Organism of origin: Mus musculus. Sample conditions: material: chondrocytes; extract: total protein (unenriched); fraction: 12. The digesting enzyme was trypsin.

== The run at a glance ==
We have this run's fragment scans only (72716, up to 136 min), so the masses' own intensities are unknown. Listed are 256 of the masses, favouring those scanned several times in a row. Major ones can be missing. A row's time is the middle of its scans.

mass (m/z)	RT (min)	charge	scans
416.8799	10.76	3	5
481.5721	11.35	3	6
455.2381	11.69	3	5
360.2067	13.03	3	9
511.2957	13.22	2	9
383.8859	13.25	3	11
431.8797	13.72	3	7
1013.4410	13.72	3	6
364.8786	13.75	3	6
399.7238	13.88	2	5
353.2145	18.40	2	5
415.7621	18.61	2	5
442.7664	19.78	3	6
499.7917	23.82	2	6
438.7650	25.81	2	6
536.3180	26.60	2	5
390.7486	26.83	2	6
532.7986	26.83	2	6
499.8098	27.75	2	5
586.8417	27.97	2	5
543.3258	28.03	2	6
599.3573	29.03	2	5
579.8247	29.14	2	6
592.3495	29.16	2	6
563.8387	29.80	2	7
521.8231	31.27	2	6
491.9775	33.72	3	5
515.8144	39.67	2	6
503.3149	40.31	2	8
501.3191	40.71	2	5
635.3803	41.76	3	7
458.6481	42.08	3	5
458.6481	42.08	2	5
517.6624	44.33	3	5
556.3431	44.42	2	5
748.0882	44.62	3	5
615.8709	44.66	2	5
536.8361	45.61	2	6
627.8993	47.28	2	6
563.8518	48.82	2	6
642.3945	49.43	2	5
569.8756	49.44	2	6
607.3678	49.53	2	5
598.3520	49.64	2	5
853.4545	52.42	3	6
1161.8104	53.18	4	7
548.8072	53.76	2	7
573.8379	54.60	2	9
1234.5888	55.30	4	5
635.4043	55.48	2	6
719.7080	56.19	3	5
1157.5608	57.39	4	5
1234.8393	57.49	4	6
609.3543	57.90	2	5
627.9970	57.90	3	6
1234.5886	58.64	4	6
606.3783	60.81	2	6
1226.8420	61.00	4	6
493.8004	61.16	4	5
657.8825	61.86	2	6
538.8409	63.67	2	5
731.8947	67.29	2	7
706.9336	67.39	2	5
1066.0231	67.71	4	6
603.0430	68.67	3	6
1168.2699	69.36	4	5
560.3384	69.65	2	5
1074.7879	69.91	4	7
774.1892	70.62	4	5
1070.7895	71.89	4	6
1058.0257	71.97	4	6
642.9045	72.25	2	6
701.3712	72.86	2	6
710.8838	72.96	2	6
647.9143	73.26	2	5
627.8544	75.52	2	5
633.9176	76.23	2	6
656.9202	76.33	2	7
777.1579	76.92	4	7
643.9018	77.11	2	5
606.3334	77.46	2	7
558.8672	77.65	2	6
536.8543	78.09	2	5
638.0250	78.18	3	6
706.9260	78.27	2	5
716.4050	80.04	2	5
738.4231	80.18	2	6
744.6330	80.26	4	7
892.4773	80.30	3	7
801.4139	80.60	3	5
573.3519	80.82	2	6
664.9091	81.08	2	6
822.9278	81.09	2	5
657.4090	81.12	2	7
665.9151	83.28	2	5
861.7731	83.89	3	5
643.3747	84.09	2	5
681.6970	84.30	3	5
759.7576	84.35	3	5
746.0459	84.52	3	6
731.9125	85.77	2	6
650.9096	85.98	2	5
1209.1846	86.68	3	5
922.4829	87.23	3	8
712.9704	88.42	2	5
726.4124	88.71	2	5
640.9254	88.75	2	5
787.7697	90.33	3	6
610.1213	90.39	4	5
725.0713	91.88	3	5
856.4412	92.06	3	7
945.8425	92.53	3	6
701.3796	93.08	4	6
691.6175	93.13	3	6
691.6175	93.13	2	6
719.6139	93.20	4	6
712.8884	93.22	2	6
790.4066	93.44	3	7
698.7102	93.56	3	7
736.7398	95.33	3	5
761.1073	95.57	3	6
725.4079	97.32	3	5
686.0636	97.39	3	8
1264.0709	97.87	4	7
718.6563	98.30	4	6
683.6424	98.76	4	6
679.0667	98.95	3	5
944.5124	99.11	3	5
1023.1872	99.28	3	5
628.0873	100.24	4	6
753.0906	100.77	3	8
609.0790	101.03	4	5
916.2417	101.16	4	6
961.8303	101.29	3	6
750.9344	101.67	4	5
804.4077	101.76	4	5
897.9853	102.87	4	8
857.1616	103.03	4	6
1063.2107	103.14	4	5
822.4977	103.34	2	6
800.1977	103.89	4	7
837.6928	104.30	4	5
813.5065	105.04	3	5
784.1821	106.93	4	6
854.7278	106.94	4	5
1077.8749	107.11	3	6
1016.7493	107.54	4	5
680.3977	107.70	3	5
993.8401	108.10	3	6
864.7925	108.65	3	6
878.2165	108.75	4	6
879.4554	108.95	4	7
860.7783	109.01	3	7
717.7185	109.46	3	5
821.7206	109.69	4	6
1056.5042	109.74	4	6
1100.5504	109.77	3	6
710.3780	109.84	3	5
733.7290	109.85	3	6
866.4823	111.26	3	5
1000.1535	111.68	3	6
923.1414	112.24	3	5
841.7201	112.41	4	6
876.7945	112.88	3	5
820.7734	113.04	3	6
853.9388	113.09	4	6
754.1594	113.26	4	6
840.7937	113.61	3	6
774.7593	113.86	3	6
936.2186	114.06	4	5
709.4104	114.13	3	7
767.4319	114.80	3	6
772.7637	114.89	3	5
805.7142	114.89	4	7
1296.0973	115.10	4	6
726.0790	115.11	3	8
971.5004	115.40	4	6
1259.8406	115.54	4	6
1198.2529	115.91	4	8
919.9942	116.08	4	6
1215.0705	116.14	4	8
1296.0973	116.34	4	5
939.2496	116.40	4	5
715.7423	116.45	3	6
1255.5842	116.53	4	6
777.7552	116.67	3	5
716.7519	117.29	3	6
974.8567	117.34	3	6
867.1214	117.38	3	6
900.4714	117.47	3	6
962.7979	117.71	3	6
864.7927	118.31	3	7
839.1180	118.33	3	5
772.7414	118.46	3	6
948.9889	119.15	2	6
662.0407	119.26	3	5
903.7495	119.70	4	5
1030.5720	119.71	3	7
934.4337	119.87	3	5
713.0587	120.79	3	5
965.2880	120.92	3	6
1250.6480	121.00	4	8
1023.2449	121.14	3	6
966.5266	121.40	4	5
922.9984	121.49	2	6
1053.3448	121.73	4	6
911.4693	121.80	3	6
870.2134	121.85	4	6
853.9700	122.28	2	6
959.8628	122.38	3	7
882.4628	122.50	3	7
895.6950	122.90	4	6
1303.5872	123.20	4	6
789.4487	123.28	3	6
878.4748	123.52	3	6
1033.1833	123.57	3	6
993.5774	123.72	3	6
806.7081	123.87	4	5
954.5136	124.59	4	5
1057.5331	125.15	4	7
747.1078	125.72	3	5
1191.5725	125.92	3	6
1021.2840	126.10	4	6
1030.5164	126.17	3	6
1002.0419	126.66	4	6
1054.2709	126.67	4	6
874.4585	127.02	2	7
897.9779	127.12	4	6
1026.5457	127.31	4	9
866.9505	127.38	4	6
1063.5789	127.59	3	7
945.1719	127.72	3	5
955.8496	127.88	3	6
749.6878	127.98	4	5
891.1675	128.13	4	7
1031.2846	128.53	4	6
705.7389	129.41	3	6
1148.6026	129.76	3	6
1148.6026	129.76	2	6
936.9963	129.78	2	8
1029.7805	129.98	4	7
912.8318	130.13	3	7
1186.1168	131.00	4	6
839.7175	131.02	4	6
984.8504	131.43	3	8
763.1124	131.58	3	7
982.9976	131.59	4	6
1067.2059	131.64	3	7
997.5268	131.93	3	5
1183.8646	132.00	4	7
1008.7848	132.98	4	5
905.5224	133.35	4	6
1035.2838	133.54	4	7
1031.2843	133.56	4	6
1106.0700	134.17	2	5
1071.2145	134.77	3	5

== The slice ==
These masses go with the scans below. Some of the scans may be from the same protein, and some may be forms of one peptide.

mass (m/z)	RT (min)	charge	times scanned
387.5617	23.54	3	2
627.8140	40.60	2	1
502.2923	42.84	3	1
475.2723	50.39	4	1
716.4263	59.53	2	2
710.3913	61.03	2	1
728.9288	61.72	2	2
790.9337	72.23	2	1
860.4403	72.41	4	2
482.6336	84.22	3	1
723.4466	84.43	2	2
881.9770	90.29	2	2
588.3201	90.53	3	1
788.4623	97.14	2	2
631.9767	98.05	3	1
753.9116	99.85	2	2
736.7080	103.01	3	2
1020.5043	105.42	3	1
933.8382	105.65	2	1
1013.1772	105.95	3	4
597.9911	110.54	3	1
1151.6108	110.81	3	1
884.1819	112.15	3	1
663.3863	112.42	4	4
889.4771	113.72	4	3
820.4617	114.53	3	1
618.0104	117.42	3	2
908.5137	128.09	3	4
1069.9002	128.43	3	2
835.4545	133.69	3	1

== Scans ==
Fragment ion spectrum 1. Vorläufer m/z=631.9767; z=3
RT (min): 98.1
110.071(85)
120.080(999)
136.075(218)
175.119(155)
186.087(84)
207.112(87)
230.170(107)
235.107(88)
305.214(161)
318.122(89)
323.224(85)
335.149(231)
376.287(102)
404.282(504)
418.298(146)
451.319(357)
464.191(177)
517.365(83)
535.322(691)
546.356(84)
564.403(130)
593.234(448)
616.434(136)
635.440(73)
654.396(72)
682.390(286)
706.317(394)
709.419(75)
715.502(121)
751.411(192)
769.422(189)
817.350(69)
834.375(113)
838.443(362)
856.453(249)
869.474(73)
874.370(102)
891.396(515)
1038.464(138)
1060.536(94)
Candidate: (tmtpro)-VMFSSFGQIEEC(cam)R
Match confidence: 0.99
Protein: CUGBP Elav-like family member 1 (Celf1, P28659)
What each peak is: immonium F = 120.08 | y1 = 175.12 | internal GQ = 186.09 | internal FS-28 = 207.11 | internal FS = 235.11 | intact tag = 305.21 | y2-17 = 318.12 | y2 = 335.15 | a1 = 376.29 | b1 = 404.28 | y3 = 464.19 | b2 = 535.32 | y4 = 593.23 | a3 = 654.40 | b3 = 682.39 | y5 = 706.32 | b4-18 = 751.41 | b4 = 769.42 | y6-17 = 817.35 | y6 = 834.38 | b5-18 = 838.44 | b5 = 856.45 | y7-17 = 874.37 | y7 = 891.40 | y8 = 1038.46 | b7 = 1060.54

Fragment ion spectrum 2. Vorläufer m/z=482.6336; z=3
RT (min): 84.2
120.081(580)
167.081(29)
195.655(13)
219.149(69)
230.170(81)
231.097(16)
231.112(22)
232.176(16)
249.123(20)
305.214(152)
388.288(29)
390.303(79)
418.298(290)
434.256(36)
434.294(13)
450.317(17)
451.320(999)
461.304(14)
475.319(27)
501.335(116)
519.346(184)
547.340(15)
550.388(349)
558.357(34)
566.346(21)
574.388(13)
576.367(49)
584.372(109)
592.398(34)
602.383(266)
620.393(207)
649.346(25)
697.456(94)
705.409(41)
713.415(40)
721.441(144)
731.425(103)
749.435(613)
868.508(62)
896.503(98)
Candidate: (tmtpro)-LTTEFVK(tmtpro)
Match confidence: 0.99
Protein: Mannosyl-oligosaccharide glucosidase (Mogs, Q80UM7)
What each peak is: immonium F = 120.08 | internal TE = 231.10 | intact tag = 305.21 | a1 = 390.30 | b1 = 418.30 | y1-17 = 434.29 | y1 = 451.32 | b2-18 = 501.34 | b2 = 519.35 | y2 = 550.39 | a3 = 592.40 | b3-18 = 602.38 | b3 = 620.39 | y3 = 697.46 | a4 = 721.44 | b4-18 = 731.43 | b4 = 749.44 | a5 = 868.51 | b5 = 896.50

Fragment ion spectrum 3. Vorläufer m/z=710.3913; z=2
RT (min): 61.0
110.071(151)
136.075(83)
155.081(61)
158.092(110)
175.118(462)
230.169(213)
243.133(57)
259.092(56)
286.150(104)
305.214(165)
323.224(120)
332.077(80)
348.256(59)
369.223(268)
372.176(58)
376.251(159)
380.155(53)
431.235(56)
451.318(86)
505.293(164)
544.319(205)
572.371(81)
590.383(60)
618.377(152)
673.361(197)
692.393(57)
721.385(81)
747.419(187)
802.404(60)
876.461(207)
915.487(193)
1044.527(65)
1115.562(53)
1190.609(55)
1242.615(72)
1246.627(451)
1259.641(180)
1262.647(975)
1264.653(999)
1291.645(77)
Candidate: (tmtpro)-AEIEELQQR
Match confidence: 0.99
Protein: Transcription factor E2F4 (E2f4, Q8R0K9)
What each peak is: y1-17 = 158.09 | y1 = 175.12 | y2-17 = 286.15 | intact tag = 305.21 | a1 = 348.26 | internal EIE = 372.18 | b1 = 376.25 | y3 = 431.24 | b2 = 505.29 | y4 = 544.32 | a3 = 590.38 | b3 = 618.38 | y5 = 673.36 | b4 = 747.42 | y6 = 802.40 | b5 = 876.46 | y7 = 915.49 | y8 = 1044.53

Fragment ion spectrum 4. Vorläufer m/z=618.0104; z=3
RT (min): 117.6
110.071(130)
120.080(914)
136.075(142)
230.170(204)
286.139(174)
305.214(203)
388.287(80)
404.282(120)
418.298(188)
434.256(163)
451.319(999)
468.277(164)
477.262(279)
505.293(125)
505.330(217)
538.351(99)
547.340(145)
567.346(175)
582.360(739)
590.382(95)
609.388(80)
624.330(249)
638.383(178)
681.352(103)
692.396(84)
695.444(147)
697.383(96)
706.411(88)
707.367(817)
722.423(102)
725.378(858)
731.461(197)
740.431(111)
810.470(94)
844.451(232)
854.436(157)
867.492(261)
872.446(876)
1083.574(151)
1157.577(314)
Candidate: (tmtpro)-GDFTFIGDLMK(tmtpro)
Match confidence: 0.99
Protein: Non-SMC condensin I complex, subunit G (Ncapg, E9PWG6)
What each peak is: immonium F = 120.08 | internal IGD = 286.14 | intact tag = 305.21 | y1 = 451.32 | b2 = 477.26 | y2 = 582.36 | b3 = 624.33 | y3 = 695.44 | a4 = 697.38 | b4-18 = 707.37 | b4 = 725.38 | y4 = 810.47 | a5 = 844.45 | b5-18 = 854.44 | y5 = 867.49 | b5 = 872.45 | b8 = 1157.58

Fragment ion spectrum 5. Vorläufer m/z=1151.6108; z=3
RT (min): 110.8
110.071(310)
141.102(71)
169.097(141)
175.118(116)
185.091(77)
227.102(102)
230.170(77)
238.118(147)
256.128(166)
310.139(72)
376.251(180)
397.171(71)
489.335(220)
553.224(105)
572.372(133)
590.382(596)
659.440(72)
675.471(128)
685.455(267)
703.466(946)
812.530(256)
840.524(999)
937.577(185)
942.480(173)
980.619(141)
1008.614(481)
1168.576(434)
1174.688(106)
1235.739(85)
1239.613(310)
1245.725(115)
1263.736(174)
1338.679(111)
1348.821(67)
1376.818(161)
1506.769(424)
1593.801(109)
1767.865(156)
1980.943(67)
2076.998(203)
Candidate: (tmtpro)-ALTLHPAPSALPPDSSSPAVAPELFWGTYR
Match confidence: 0.99
Protein: Mannosyl-oligosaccharide glucosidase (Mogs, Q80UM7)
What each peak is: immonium H = 110.07 | internal PA-28 = 141.10 | internal PA = 169.10 | y1 = 175.12 | internal PS = 185.09 | internal PE = 227.10 | internal APS-18 = 238.12 | internal APS = 256.13 | internal PPD = 310.14 | b1 = 376.25 | internal PPDS = 397.17 | b2 = 489.34 | b3-18 = 572.37 | b3 = 590.38 | a4 = 675.47 | b4-18 = 685.46 | b4 = 703.47 | a5 = 812.53 | b5 = 840.52 | b6 = 937.58 | y7 = 942.48 | a7 = 980.62 | b7 = 1008.61 | y9 = 1168.58 | b9-18 = 1174.69 | a10 = 1235.74 | y10 = 1239.61 | b10-18 = 1245.73 | b10 = 1263.74 | y11 = 1338.68 | a11 = 1348.82 | b11 = 1376.82 | y13 = 1506.77 | y14 = 1593.80 | y16 = 1767.87 | y19 = 2077.00

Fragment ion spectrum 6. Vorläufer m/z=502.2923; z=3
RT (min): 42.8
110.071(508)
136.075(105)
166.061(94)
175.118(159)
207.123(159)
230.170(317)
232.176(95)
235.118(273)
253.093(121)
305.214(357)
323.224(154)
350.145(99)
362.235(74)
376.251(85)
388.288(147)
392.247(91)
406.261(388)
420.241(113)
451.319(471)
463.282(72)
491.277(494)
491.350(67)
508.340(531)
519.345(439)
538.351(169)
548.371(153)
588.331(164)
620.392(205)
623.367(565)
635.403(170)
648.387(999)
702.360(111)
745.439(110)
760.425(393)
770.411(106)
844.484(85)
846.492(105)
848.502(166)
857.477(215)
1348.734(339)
Candidate: (tmtpro)-TLEPHN(deam)GK(tmtpro)
Match confidence: 0.99
Protein: Tyrosine-protein phosphatase non-receptor type 1 (Ptpn1, P35821)
What each peak is: immonium H = 110.07 | internal PH-28 = 207.12 | internal PH = 235.12 | internal HN(deam) = 253.09 | intact tag = 305.21 | internal PHN(deam) = 350.15 | b1 = 406.26 | y1 = 451.32 | a2 = 491.35 | y2 = 508.34 | b2 = 519.35 | a3 = 620.39 | y3 = 623.37 | b3 = 648.39 | b4 = 745.44 | y4 = 760.43 | y5 = 857.48

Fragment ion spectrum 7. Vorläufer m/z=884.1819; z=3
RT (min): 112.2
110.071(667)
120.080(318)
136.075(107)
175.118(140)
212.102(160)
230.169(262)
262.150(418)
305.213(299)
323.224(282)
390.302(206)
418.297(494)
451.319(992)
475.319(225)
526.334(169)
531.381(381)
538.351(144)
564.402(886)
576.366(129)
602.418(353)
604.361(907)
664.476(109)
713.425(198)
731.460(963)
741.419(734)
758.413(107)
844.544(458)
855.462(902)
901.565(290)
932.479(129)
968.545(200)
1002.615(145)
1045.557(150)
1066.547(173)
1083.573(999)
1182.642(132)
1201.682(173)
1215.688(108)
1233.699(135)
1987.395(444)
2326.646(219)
Candidate: (tmtpro)-LLAELGTSGSIDGNNQLVIK(tmtpro)
Match confidence: 0.99
Protein: Eukaryotic translation initiation factor 2 subunit 2 (Eif2s2, Q99L45)
What each peak is: intact tag = 305.21 | a1 = 390.30 | b1 = 418.30 | y1 = 451.32 | b2 = 531.38 | y2 = 564.40 | b3 = 602.42 | b4 = 731.46 | b5 = 844.54 | b6 = 901.57 | b7 = 1002.62 | b10-18 = 1215.69 | b10 = 1233.70

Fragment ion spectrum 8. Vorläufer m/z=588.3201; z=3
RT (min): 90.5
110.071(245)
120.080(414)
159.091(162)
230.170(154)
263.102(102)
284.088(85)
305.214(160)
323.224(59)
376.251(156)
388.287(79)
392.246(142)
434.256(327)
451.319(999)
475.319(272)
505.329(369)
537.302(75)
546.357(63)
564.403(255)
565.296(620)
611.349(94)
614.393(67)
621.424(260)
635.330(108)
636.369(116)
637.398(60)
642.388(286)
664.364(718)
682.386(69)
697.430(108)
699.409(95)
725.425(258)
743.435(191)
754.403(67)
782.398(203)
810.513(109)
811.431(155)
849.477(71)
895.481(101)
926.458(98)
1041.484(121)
Candidate: (tmtpro)-EMVFDDTGLK(tmtpro)
Match confidence: 0.99
Protein: Tyrosine-protein phosphatase non-receptor type 1 (Ptpn1, P35821)
What each peak is: immonium F = 120.08 | internal FD = 263.10 | intact tag = 305.21 | b1 = 434.26 | y1 = 451.32 | a2 = 537.30 | y2 = 564.40 | b2 = 565.30 | y3 = 621.42 | a3 = 636.37 | b3 = 664.36 | b4 = 811.43 | b5 = 926.46 | b6 = 1041.48

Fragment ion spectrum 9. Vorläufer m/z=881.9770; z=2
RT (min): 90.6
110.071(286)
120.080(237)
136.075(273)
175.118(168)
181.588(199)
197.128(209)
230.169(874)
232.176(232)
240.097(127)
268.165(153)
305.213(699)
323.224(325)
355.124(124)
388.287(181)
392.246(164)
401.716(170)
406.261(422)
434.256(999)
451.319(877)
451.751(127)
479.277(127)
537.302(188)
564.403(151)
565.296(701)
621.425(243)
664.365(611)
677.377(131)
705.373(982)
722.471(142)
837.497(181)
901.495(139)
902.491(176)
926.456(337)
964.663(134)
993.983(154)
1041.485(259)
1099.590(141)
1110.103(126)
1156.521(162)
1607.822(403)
Same neutral mass as scan 8, at another charge and at about the same time. Recurring here: scan 8's b1, b2, b3, b5, b6, y1, y2 and y3.
Candidate: (tmtpro)-EMVFDDTGLK(tmtpro)
Match confidence: 0.99
Protein: Tyrosine-protein phosphatase non-receptor type 1 (Ptpn1, P35821)
What each peak is: immonium F = 120.08 | intact tag = 305.21 | a1 = 406.26 | b1 = 434.26 | y1 = 451.32 | a2 = 537.30 | y2 = 564.40 | b2 = 565.30 | y3 = 621.43 | b3 = 664.37 | y4 = 722.47 | y5 = 837.50 | b5 = 926.46 | b6 = 1041.49 | y7 = 1099.59

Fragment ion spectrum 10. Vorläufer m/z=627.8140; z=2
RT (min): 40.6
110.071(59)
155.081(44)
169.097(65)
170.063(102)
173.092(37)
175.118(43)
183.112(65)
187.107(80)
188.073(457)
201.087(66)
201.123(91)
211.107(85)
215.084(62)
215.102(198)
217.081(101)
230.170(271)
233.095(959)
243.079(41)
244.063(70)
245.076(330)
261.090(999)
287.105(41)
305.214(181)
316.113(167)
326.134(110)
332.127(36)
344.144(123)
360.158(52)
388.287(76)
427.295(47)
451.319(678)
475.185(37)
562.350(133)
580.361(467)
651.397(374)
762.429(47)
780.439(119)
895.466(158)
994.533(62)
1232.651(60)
Candidate: MEVDEAEK(tmtpro)
Match confidence: 0.99
Protein: 26S proteasome non-ATPase regulatory subunit 1 (Psmd1, Q3TXS7)
What each peak is: internal EA-28 = 173.09 | internal VD-28 = 187.11 | internal EA = 201.09 | internal VD = 215.10 | internal DE-28 = 217.08 | a2 = 233.10 | b2-18 = 243.08 | internal DE = 245.08 | b2 = 261.09 | intact tag = 305.21 | internal DEA = 316.11 | internal EVD-18 = 326.13 | internal EVD = 344.14 | b3 = 360.16 | y1 = 451.32 | b4 = 475.19 | y2-18 = 562.35 | y2 = 580.36 | y3 = 651.40 | y4-18 = 762.43 | y4 = 780.44 | y5 = 895.47 | y6 = 994.53

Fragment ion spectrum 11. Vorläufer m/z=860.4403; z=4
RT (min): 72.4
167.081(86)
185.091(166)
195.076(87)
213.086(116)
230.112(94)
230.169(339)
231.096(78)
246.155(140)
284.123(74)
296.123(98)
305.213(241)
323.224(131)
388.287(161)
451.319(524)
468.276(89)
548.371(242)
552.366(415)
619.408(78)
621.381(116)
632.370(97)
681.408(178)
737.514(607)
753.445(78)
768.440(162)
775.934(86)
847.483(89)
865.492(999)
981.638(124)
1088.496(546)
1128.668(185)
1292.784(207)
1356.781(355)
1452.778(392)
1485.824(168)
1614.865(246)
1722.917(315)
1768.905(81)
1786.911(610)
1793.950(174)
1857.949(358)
Candidate: (tmtpro)-K(tmtpro)PFM(ox)LDEEGDAQTEETQPSETK(tmtpro)
Match confidence: 0.99
Protein: Eukaryotic translation initiation factor 2 subunit 2 (Eif2s2, Q99L45)
What each peak is: internal PS-18 = 167.08 | internal PS = 185.09 | internal TE-18 = 213.09 | internal QT = 230.11 | internal TE = 231.10 | intact tag = 305.21 | y1 = 451.32 | y2 = 552.37 | b5^2+ = 621.38 | y3 = 681.41 | b1 = 737.51 | y4 = 768.44 | y5-18 = 847.48 | y5 = 865.49 | b3 = 981.64 | b4 = 1128.67 | b6-64 = 1292.78 | b6 = 1356.78 | b7 = 1485.82 | b8 = 1614.87 | b10-64 = 1722.92 | b10-18 = 1768.91 | b10 = 1786.91 | b11-64 = 1793.95 | b11 = 1857.95

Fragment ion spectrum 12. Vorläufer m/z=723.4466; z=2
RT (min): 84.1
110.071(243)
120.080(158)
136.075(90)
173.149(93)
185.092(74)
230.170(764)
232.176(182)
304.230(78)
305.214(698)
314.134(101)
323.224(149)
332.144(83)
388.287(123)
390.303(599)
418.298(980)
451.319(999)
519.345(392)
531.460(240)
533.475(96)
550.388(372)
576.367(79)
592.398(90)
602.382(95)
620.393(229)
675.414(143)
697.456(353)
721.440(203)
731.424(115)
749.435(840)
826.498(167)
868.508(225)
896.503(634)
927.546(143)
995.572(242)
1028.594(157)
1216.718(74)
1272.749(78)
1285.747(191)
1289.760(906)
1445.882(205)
Same neutral mass as scan 2, in a different charge state and at about the same time. Shared peaks include scan 2's b1, b2, b3, b4, b5, y1, y2 and y3.
Candidate: (tmtpro)-LTTEFVK(tmtpro)
Match confidence: 0.99
Protein: Mannosyl-oligosaccharide glucosidase (Mogs, Q80UM7)
What each peak is: immonium F = 120.08 | intact tag = 305.21 | internal TTE-18 = 314.13 | internal TTE = 332.14 | a1 = 390.30 | b1 = 418.30 | y1 = 451.32 | b2 = 519.35 | y2 = 550.39 | a3 = 592.40 | b3-18 = 602.38 | b3 = 620.39 | y3 = 697.46 | a4 = 721.44 | b4-18 = 731.42 | b4 = 749.44 | y4 = 826.50 | a5 = 868.51 | b5 = 896.50 | y5 = 927.55 | b6 = 995.57 | y6 = 1028.59 | parent = 1445.88

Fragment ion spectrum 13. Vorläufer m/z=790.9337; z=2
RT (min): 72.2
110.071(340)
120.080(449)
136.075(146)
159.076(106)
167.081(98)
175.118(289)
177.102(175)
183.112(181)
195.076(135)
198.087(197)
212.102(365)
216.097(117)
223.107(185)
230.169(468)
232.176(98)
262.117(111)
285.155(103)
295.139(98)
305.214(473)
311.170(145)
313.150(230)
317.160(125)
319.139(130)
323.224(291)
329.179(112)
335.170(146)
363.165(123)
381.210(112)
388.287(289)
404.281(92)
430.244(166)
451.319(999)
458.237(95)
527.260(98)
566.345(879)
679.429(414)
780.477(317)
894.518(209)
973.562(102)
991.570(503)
Candidate: LGTGFNPNTLDK(tmtpro)
Match confidence: 0.99
Protein: Dedicator of cytokinesis protein 7 (Dock7, Q8R1A4)
What each peak is: immonium F = 120.08 | internal GT = 159.08 | internal NT-18 = 198.09 | internal NP = 212.10 | internal NT = 216.10 | internal FN = 262.12 | internal PNT-18 = 295.14 | intact tag = 305.21 | b4-18 = 311.17 | internal PNT = 313.15 | internal GFN = 319.14 | b4 = 329.18 | internal GTGF = 363.17 | y1 = 451.32 | b5-18 = 458.24 | y2 = 566.35 | y3 = 679.43 | y4 = 780.48 | y5 = 894.52 | y6-18 = 973.56 | y6 = 991.57

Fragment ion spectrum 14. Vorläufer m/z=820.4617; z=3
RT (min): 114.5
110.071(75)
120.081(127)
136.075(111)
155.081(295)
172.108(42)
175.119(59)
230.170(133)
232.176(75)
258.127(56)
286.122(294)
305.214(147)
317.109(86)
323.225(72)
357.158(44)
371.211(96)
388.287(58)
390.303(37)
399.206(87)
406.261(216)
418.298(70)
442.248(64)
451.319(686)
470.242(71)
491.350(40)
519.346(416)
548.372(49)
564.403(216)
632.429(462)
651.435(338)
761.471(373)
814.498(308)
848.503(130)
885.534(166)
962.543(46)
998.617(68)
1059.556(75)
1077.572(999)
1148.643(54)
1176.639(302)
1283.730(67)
Candidate: (tmtpro)-TILESNDVPGMLAYSLK(tmtpro)
Match confidence: 0.99
Protein: 26S proteasome non-ATPase regulatory subunit 1 (Psmd1, Q3TXS7)
What each peak is: immonium Y = 136.08 | internal PG = 155.08 | internal PGM = 286.12 | intact tag = 305.21 | internal SND = 317.11 | internal PGML = 399.21 | b1 = 406.26 | y1 = 451.32 | internal PGMLA = 470.24 | a2 = 491.35 | b2 = 519.35 | y2 = 564.40 | b3 = 632.43 | y3 = 651.44 | b4 = 761.47 | y4 = 814.50 | b5 = 848.50 | y5 = 885.53 | b6 = 962.54 | y6 = 998.62 | b7-18 = 1059.56 | b7 = 1077.57 | a8 = 1148.64 | b8 = 1176.64 | y9 = 1283.73

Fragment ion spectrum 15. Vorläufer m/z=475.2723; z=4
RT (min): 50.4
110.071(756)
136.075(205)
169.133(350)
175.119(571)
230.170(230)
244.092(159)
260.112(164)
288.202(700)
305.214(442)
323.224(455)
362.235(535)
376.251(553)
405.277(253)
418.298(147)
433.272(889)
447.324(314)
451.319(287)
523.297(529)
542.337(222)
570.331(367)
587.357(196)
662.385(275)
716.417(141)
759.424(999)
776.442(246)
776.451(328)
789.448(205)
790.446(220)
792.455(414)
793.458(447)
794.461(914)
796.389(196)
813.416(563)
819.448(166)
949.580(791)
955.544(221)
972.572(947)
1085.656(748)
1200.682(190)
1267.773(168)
Candidate: (tmtpro)-QHQDIPVPRPPGPR
Match confidence: 0.99
Protein: Protein sel-1 homolog 1 (Sel1l, Q9Z2G6)
What each peak is: immonium H = 110.07 | y1 = 175.12 | internal QD = 244.09 | intact tag = 305.21 | a1 = 405.28 | b1 = 433.27 | y5 = 523.30 | a2 = 542.34 | b2 = 570.33 | y7-17 = 759.42 | b11-18^2+ = 776.44 | y7 = 776.45 | b4-17 = 796.39 | b4 = 813.42 | y9-17 = 955.54 | y9 = 972.57 | y10 = 1085.66 | y11 = 1200.68

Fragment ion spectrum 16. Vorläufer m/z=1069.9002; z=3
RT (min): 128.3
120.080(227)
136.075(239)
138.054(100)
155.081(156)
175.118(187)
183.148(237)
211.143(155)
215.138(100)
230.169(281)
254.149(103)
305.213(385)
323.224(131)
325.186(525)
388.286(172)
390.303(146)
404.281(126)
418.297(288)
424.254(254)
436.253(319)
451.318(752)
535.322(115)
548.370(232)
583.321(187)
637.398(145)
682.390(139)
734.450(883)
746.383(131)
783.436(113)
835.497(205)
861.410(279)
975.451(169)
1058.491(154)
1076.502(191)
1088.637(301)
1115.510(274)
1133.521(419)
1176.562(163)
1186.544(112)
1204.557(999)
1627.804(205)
Candidate: (tmtpro)-MFYDNTGAPINVMFLTPGVTPWK(tmtpro)
Match confidence: 0.99
Protein: Acid sphingomyelinase-like phosphodiesterase 3b (Smpdl3b, P58242)
What each peak is: immonium F = 120.08 | immonium Y = 136.08 | internal PG = 155.08 | internal PI-28 = 183.15 | internal PI = 211.14 | internal LT = 215.14 | internal PGV = 254.15 | intact tag = 305.21 | internal PIN = 325.19 | internal PINV = 424.25 | b1 = 436.25 | y1 = 451.32 | b2 = 583.32 | y2 = 637.40 | y3 = 734.45 | b3 = 746.38 | y4 = 835.50 | b4 = 861.41 | b5 = 975.45 | b6-18 = 1058.49 | b6 = 1076.50 | y7 = 1088.64 | b7-18 = 1115.51 | b7 = 1133.52 | a8 = 1176.56 | b8-18 = 1186.54 | b8 = 1204.56 | b12 = 1627.80

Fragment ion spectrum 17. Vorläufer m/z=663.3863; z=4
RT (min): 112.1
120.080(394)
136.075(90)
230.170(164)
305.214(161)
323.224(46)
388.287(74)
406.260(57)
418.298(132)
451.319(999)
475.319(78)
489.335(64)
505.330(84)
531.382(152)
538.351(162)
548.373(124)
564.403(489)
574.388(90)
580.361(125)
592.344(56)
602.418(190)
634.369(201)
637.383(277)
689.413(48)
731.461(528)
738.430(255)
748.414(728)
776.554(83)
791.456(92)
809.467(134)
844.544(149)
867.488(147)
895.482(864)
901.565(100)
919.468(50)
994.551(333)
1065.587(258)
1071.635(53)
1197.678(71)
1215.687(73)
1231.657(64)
Same neutral mass as scan 7, at another charge and at about the same time. The peaks in common include scan 7's b1, b2, b3, b4, b5, b6, y1 and y2.
Candidate: (tmtpro)-LLAELGTSGSIDGNNQLVIK(tmtpro)
Match confidence: 0.90
Protein: Eukaryotic translation initiation factor 2 subunit 2 (Eif2s2, Q99L45)
What each peak is: intact tag = 305.21 | b1 = 418.30 | y1 = 451.32 | b2 = 531.38 | y2 = 564.40 | b3 = 602.42 | b4 = 731.46 | y4 = 776.55 | b5 = 844.54 | y15-17^2+ = 895.48 | b6 = 901.57 | b8-18 = 1071.64 | b10-18 = 1215.69

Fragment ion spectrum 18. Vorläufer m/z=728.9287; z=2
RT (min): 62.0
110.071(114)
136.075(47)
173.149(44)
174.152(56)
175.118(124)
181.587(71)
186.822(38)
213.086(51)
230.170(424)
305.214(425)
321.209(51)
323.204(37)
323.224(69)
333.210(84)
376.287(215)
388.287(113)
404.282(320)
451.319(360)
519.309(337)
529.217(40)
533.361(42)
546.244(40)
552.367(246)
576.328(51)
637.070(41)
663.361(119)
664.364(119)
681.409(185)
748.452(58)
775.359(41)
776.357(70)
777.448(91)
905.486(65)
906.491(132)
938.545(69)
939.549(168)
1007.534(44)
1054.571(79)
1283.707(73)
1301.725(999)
Candidate: unidentified

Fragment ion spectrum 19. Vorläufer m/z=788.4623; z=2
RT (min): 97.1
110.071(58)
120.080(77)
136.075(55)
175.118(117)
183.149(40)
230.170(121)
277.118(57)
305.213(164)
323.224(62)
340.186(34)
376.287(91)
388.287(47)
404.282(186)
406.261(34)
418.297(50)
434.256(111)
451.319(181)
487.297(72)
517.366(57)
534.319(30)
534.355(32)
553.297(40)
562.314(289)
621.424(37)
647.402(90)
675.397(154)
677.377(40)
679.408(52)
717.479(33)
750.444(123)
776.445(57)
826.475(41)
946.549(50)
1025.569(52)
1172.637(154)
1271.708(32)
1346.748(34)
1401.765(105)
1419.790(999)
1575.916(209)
Candidate: (tmtpro)-VFGAAPLENVVR
Match confidence: 0.99
Protein: Nrf1 protein (Nrf1, Q99K73)
What each peak is: immonium F = 120.08 | y1 = 175.12 | intact tag = 305.21 | internal PLE = 340.19 | a1 = 376.29 | b1 = 404.28 | y4 = 487.30 | internal PLENV = 553.30 | b4 = 679.41 | b5 = 750.44 | y7 = 826.48 | y10 = 1025.57 | y11 = 1172.64 | parent = 1575.92

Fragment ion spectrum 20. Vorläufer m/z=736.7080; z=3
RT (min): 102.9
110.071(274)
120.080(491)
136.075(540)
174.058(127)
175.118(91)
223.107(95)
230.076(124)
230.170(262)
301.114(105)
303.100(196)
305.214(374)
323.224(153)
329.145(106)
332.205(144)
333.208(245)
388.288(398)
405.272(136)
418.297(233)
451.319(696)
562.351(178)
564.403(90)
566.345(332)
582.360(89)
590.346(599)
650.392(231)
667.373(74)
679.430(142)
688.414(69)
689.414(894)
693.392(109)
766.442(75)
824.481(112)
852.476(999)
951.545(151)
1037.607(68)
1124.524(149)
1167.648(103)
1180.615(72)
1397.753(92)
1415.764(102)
Candidate: (ac)-MEMEK(tmtpro)EFEEIDK(tmtpro)
Match confidence: 0.99
Protein: Tyrosine-protein phosphatase non-receptor type 1 (Ptpn1, P35821)
What each peak is: immonium F = 120.08 | b1 = 174.06 | b2 = 303.10 | intact tag = 305.21 | y1 = 451.32 | y2 = 566.35 | y3 = 679.43 | internal MEK(tmtpro) = 693.39 | b6 = 1124.52

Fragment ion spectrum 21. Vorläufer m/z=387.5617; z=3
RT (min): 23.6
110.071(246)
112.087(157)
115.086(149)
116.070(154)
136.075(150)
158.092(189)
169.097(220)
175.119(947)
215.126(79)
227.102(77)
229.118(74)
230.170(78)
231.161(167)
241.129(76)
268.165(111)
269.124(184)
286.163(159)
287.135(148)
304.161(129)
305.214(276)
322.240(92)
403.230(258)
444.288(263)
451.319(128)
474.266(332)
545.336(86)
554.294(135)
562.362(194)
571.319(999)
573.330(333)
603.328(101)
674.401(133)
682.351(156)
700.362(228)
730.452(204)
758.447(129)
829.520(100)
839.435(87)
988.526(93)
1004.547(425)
Candidate: (tmtpro)-REPAVER
Match confidence: 0.99
Protein: Non-SMC condensin I complex, subunit G (Ncapg, E9PWG6)
What each peak is: immonium R-17 = 112.09 | y1-17 = 158.09 | internal PA = 169.10 | y1 = 175.12 | internal EP = 227.10 | internal VE = 229.12 | b1^2+ = 231.16 | internal PAV = 268.17 | y5^2+ = 286.16 | y2-17 = 287.14 | y2 = 304.16 | intact tag = 305.21 | y3 = 403.23 | y4 = 474.27 | y5-17 = 554.29 | a2 = 562.36 | y5 = 571.32 | b2-17 = 573.33 | y6-18 = 682.35 | y6 = 700.36 | a4 = 730.45 | b4 = 758.45

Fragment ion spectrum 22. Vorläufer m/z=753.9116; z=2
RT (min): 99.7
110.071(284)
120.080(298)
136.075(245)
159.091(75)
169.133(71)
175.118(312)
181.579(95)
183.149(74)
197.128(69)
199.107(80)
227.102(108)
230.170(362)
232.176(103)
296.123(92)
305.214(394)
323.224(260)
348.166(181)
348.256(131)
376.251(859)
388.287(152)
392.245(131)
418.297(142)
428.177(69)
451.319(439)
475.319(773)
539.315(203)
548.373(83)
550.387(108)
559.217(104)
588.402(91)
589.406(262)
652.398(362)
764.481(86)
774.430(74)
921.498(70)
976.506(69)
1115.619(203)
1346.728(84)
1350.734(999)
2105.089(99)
Candidate: no peptide assigned

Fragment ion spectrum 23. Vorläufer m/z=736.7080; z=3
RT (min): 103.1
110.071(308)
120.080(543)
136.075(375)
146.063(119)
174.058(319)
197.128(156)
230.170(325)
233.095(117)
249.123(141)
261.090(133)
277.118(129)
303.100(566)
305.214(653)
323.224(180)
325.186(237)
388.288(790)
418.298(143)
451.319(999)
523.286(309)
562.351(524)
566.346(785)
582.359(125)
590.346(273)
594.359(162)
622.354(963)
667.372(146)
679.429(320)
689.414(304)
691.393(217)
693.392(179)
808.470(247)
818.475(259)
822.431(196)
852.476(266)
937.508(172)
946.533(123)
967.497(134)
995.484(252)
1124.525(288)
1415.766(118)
Same precursor as scan 20 and at about the same time. Shared peaks include that scan's b1, b2, b6, y1, y2 and y3.
Candidate: (ac)-MEMEK(tmtpro)EFEEIDK(tmtpro)
Match confidence: 0.99
Protein: Tyrosine-protein phosphatase non-receptor type 1 (Ptpn1, P35821)
What each peak is: immonium F = 120.08 | a1 = 146.06 | b1 = 174.06 | b2 = 303.10 | intact tag = 305.21 | y1 = 451.32 | y2 = 566.35 | y3 = 679.43 | internal EK(tmtpro)E = 691.39 | internal MEK(tmtpro) = 693.39 | y4 = 808.47 | internal EMEK(tmtpro) = 822.43 | y5 = 937.51 | b5 = 995.48 | b6 = 1124.53

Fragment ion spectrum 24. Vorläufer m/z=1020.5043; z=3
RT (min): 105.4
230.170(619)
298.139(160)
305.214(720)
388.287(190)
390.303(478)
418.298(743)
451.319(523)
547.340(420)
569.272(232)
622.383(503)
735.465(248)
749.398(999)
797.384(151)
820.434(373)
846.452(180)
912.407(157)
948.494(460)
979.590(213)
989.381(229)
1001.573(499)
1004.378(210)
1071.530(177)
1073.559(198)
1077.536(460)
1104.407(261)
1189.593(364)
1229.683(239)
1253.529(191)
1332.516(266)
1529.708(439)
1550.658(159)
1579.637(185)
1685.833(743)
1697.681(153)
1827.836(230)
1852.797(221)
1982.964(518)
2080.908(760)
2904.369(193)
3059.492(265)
Candidate: (tmtpro)-IESDAQEPAEPEDDLDIMLGNK(tmtpro) and a sodium ion in place of a proton (+21.982 Da), position not fixed by the fragments
Match confidence: 0.90
Protein: Eukaryotic translation initiation factor 2 subunit 2 (Eif2s2, Q99L45)
What each peak is: internal EPA = 298.14 | intact tag = 305.21 | a1 = 390.30 | b1 = 418.30 | y1 = 451.32 | b2 = 547.34 | y3 = 622.38 | y4 = 735.47 | b4 = 749.40 | b5 = 820.43 | b6 = 948.49 | y6 = 979.59 | b7 = 1077.54 | y8 = 1229.68 | y12 = 1685.83 | y15 = 1982.96 | b16 = 2080.91 | parent = 3059.49

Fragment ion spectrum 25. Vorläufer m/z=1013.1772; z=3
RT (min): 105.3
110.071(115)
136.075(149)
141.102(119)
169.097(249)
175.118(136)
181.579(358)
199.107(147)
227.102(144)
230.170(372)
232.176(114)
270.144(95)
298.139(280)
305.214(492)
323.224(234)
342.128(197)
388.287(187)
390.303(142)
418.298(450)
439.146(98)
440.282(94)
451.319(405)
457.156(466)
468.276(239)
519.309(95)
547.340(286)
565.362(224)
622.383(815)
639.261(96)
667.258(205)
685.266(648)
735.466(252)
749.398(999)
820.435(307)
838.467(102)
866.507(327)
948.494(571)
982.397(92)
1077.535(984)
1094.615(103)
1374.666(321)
Against scan 24, this peptide measures about 21.98 Da lighter. Shared peaks include scan 24's b2, b4, b5, b6, b7, y1, y3 and y4.
Candidate: (tmtpro)-IESDAQEPAEPEDDLDIMLGNK(tmtpro)
Match confidence: 0.99
Protein: Eukaryotic translation initiation factor 2 subunit 2 (Eif2s2, Q99L45)
What each peak is: internal PA-28 = 141.10 | internal PA = 169.10 | internal EP-28 = 199.11 | internal EP = 227.10 | internal EPA = 298.14 | intact tag = 305.21 | internal PED = 342.13 | a1 = 390.30 | b1 = 418.30 | y1 = 451.32 | internal PEDD = 457.16 | b2 = 547.34 | y2 = 565.36 | y3 = 622.38 | internal PAEPED = 639.26 | internal PEDDLD = 685.27 | y4 = 735.47 | b4 = 749.40 | b5 = 820.44 | y5 = 866.51 | b6 = 948.49 | b7 = 1077.54 | y7 = 1094.62 | b10 = 1374.67

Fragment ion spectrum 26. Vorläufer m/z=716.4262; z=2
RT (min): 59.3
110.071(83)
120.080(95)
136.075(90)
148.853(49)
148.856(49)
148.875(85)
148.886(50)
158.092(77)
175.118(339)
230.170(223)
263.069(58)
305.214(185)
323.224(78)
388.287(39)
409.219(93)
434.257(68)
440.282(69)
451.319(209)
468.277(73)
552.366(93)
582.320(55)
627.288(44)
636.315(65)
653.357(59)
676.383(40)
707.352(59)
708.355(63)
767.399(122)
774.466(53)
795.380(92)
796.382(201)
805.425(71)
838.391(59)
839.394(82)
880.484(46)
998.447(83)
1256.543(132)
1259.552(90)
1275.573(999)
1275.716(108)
Candidate: (tmtpro)-YNANLTK(tmtpro)
Match confidence: 0.99
Protein: Inhibitor of nuclear factor kappa-B kinase subunit alpha (Chuk, Q60680)
What each peak is: immonium Y = 136.08 | intact tag = 305.21 | a1 = 440.28 | y1 = 451.32 | b1 = 468.28 | y2 = 552.37 | b2 = 582.32 | b3 = 653.36 | b4 = 767.40 | b5 = 880.48
Probably co-isolated: (tmtpro)-ESDAMFAAER (2+, m/z 715.85): y1 = 175.12 | b3 = 636.32 | b4 = 707.35 | y7 = 795.38 | b5 = 838.39

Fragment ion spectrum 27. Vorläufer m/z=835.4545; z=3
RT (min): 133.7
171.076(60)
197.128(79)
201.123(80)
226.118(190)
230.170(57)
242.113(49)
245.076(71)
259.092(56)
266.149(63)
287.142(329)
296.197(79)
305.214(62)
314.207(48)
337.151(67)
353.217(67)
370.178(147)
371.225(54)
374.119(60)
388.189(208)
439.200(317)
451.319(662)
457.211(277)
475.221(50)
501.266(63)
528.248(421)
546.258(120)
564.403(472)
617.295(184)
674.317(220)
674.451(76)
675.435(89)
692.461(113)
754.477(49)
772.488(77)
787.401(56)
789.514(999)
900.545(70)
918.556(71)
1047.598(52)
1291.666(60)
Candidate: (ac)-MITSAAGIISLLDEEEPQLK(tmtpro)
Match confidence: 0.99
Protein: 26S proteasome non-ATPase regulatory subunit 1 (Psmd1, Q3TXS7)
What each peak is: internal IS = 201.12 | internal PQ = 226.12 | internal DE = 245.08 | internal EE = 259.09 | b2 = 287.14 | internal IIS-18 = 296.20 | intact tag = 305.21 | internal IIS = 314.21 | b3-18 = 370.18 | internal GIIS = 371.23 | internal DEE = 374.12 | b3 = 388.19 | y1 = 451.32 | b4-18 = 457.21 | b4 = 475.22 | b5-18 = 528.25 | b5 = 546.26 | y2 = 564.40 | b6 = 617.30 | b7 = 674.32 | y3-18 = 674.45 | y3-17 = 675.44 | y3 = 692.46 | y4-17 = 772.49 | b8 = 787.40 | y4 = 789.51 | y5-18 = 900.55 | y5 = 918.56 | y6 = 1047.60 | y8 = 1291.67

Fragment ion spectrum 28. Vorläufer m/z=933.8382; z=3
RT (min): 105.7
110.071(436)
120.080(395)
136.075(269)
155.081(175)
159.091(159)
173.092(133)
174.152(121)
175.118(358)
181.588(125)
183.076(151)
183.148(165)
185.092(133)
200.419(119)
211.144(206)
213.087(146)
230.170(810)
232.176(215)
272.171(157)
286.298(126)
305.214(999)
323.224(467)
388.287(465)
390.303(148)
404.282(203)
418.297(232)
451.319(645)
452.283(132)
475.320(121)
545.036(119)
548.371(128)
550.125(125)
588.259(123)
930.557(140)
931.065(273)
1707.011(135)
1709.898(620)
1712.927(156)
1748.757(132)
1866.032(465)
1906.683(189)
Candidate: none found

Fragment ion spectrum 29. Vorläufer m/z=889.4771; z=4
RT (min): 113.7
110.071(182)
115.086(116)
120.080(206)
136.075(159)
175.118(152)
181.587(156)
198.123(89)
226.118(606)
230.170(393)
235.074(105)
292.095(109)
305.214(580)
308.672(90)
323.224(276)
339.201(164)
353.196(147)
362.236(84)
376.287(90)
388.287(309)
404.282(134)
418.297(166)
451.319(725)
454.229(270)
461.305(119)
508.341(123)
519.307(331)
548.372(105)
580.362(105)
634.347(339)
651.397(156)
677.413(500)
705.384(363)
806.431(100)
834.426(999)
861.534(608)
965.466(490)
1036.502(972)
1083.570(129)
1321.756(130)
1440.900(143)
Candidate: (tmtpro)-GGTNAEMAPQIDYTMMVFK(tmtpro)PIAEK(tmtpro)
Match confidence: 0.90
Protein: RNA 3'-terminal phosphate cyclase (RtcA, Q9D7H3)
What each peak is: immonium F = 120.08 | immonium Y = 136.08 | internal PQ-28 = 198.12 | internal PQ = 226.12 | intact tag = 305.21 | internal PQI = 339.20 | b1 = 362.24 | y1 = 451.32 | internal PQID = 454.23 | y2 = 580.36 | b4 = 634.35 | y3 = 651.40 | b5 = 705.38 | a6 = 806.43 | b6 = 834.43 | y5 = 861.53 | b7 = 965.47 | b8 = 1036.50 | y7 = 1440.90

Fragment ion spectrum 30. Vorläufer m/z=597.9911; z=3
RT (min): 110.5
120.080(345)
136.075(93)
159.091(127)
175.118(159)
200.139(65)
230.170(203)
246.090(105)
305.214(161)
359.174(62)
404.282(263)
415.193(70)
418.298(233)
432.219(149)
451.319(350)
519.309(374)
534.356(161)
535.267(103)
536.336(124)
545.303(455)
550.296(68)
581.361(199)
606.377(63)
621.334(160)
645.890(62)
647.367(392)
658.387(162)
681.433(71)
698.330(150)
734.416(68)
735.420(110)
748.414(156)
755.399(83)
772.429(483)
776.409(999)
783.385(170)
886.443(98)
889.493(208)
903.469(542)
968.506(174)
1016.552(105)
Candidate: (tmtpro)-VDQEIMNIIQER
Match confidence: 0.99
Protein: NADH dehydrogenase [ubiquinone] 1 beta subcomplex subunit 10 (Ndufb10, Q9DCS9)
What each peak is: y1 = 175.12 | internal MN = 246.09 | intact tag = 305.21 | internal IMN = 359.17 | b1 = 404.28 | y3-17 = 415.19 | y3 = 432.22 | b2 = 519.31 | y4 = 545.30 | b3 = 647.37 | y5 = 658.39 | a4 = 748.41 | y6-17 = 755.40 | y6 = 772.43 | b4 = 776.41 | y7-17 = 886.44 | b5 = 889.49 | y7 = 903.47 | y8 = 1016.55

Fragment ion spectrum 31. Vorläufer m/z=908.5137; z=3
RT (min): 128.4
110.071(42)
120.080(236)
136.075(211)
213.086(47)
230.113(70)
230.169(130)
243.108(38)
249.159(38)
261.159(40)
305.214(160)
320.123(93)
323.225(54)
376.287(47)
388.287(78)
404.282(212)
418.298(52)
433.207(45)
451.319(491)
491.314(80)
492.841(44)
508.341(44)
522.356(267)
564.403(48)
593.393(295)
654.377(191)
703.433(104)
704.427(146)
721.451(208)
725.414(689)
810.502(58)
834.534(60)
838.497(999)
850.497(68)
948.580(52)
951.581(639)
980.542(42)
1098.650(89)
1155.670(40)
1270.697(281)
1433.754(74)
Candidate: (tmtpro)-VSYALLFGDYLTQNIQAAK(tmtpro)
Match confidence: 0.99
Protein: Protein sel-1 homolog 1 (Sel1l, Q9Z2G6)
What each peak is: immonium F = 120.08 | immonium Y = 136.08 | internal TQ = 230.11 | internal QN = 243.11 | internal LF = 261.16 | intact tag = 305.21 | internal FGD = 320.12 | a1 = 376.29 | b1 = 404.28 | internal LFGD = 433.21 | y1 = 451.32 | b2 = 491.31 | y2 = 522.36 | y3 = 593.39 | b3 = 654.38 | y4-17 = 704.43 | y4 = 721.45 | b4 = 725.41 | a5 = 810.50 | y5 = 834.53 | b5 = 838.50 | y6 = 948.58 | b6 = 951.58 | b7 = 1098.65 | b8 = 1155.67 | b9 = 1270.70 | b10 = 1433.75

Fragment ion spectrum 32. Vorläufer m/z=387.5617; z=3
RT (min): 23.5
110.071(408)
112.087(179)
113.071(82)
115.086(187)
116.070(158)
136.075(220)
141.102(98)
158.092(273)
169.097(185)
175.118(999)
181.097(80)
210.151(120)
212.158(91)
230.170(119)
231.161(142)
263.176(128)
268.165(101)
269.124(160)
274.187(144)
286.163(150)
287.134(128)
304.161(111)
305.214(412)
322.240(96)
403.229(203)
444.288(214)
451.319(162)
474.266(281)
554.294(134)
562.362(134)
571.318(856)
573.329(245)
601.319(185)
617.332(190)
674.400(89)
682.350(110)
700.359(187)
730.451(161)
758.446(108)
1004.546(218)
Same precursor as scan 21 and at about the same time. Recurring here: scan 21's b4, y1, y2, y3, y4, y5, y5^2+ and y6.
Candidate: (tmtpro)-REPAVER
Match confidence: 0.99
Protein: Non-SMC condensin I complex, subunit G (Ncapg, E9PWG6)
What each peak is: immonium R-17 = 112.09 | internal PA-28 = 141.10 | y1-17 = 158.09 | internal PA = 169.10 | y1 = 175.12 | b1^2+ = 231.16 | internal PAV = 268.17 | y5^2+ = 286.16 | y2-17 = 287.13 | y2 = 304.16 | intact tag = 305.21 | y3 = 403.23 | y4 = 474.27 | y5-17 = 554.29 | a2 = 562.36 | y5 = 571.32 | b2-17 = 573.33 | y6-18 = 682.35 | y6 = 700.36 | a4 = 730.45 | b4 = 758.45

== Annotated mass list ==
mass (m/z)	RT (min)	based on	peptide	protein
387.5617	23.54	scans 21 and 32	(tmtpro)-REPAVER	Ncapg
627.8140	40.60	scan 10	MEVDEAEK(tmtpro)	Psmd1
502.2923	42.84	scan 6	(tmtpro)-TLEPHN(deam)GK(tmtpro)	Ptpn1
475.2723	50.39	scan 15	(tmtpro)-QHQDIPVPRPPGPR	Sel1l
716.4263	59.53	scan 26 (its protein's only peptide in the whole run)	(tmtpro)-YNANLTK(tmtpro)	Chuk (rests on one peptide)
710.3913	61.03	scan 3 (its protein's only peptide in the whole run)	(tmtpro)-AEIEELQQR	E2f4 (rests on one peptide)
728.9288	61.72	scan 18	unassigned	-
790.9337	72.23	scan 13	LGTGFNPNTLDK(tmtpro)	Dock7
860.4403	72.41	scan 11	(tmtpro)-K(tmtpro)PFM(ox)LDEEGDAQTEETQPSETK(tmtpro)	Eif2s2
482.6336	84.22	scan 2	(tmtpro)-LTTEFVK(tmtpro)	Mogs
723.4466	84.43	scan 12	(tmtpro)-LTTEFVK(tmtpro)	Mogs
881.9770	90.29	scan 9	(tmtpro)-EMVFDDTGLK(tmtpro)	Ptpn1
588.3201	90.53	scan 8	(tmtpro)-EMVFDDTGLK(tmtpro)	Ptpn1
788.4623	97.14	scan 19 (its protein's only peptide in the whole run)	(tmtpro)-VFGAAPLENVVR	Nrf1 (rests on one peptide)
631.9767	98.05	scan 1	(tmtpro)-VMFSSFGQIEEC(cam)R	Celf1
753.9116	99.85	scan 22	unassigned	-
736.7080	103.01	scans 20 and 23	(ac)-MEMEK(tmtpro)EFEEIDK(tmtpro)	Ptpn1
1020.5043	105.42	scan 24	(tmtpro)-IESDAQEPAEPEDDLDIMLGNK(tmtpro) + a sodium ion in place of a proton (+21.982 Da) (site open)	Eif2s2
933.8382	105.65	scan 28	unassigned	-
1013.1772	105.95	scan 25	(tmtpro)-IESDAQEPAEPEDDLDIMLGNK(tmtpro)	Eif2s2
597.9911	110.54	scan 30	(tmtpro)-VDQEIMNIIQER	Ndufb10
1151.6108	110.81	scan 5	(tmtpro)-ALTLHPAPSALPPDSSSPAVAPELFWGTYR	Mogs
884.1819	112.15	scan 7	(tmtpro)-LLAELGTSGSIDGNNQLVIK(tmtpro)	Eif2s2
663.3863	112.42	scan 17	(tmtpro)-LLAELGTSGSIDGNNQLVIK(tmtpro)	Eif2s2
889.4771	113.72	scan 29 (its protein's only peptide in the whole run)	(tmtpro)-GGTNAEMAPQIDYTMMVFK(tmtpro)PIAEK(tmtpro)	RtcA (rests on one peptide)
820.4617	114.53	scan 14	(tmtpro)-TILESNDVPGMLAYSLK(tmtpro)	Psmd1
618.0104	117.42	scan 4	(tmtpro)-GDFTFIGDLMK(tmtpro)	Ncapg
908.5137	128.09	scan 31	(tmtpro)-VSYALLFGDYLTQNIQAAK(tmtpro)	Sel1l
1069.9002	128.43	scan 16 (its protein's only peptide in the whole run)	(tmtpro)-MFYDNTGAPINVMFLTPGVTPWK(tmtpro)	Smpdl3b (rests on one peptide)
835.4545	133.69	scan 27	(ac)-MITSAAGIISLLDEEEPQLK(tmtpro)	Psmd1

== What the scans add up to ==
- Scans 2, 5 and 12: 2 peptides of Mannosyl-oligosaccharide glucosidase (Mogs, Q80UM7). These scans cover residues 69-98 and 167-173 of its 834 residues.
- Scans 4, 21 and 32: 2 peptides of Non-SMC condensin I complex, subunit G (Ncapg, E9PWG6). These scans cover residues 61-67 and 387-397 of its 1004 residues.
- Scans 6, 8, 9, 20 and 23: 3 peptides of Tyrosine-protein phosphatase non-receptor type 1 (Ptpn1, P35821). These scans cover residues 1-12, 132-141 and 316-323 of its 432 residues.
- Scans 7, 11, 17, 24 and 25: 3 peptides of Eukaryotic translation initiation factor 2 subunit 2 (Eif2s2, Q99L45). These scans cover residues 21-42, 103-124 and 238-257 of its 331 residues.
- Scans 10, 14 and 27: 3 peptides of 26S proteasome non-ATPase regulatory subunit 1 (Psmd1, Q3TXS7). These scans cover residues 1-20, 166-182 and 854-861 of its 953 residues.
- Scans 15 and 31: 2 peptides of Protein sel-1 homolog 1 (Sel1l, Q9Z2G6). These scans cover residues 221-239 and 761-774 of its 790 residues.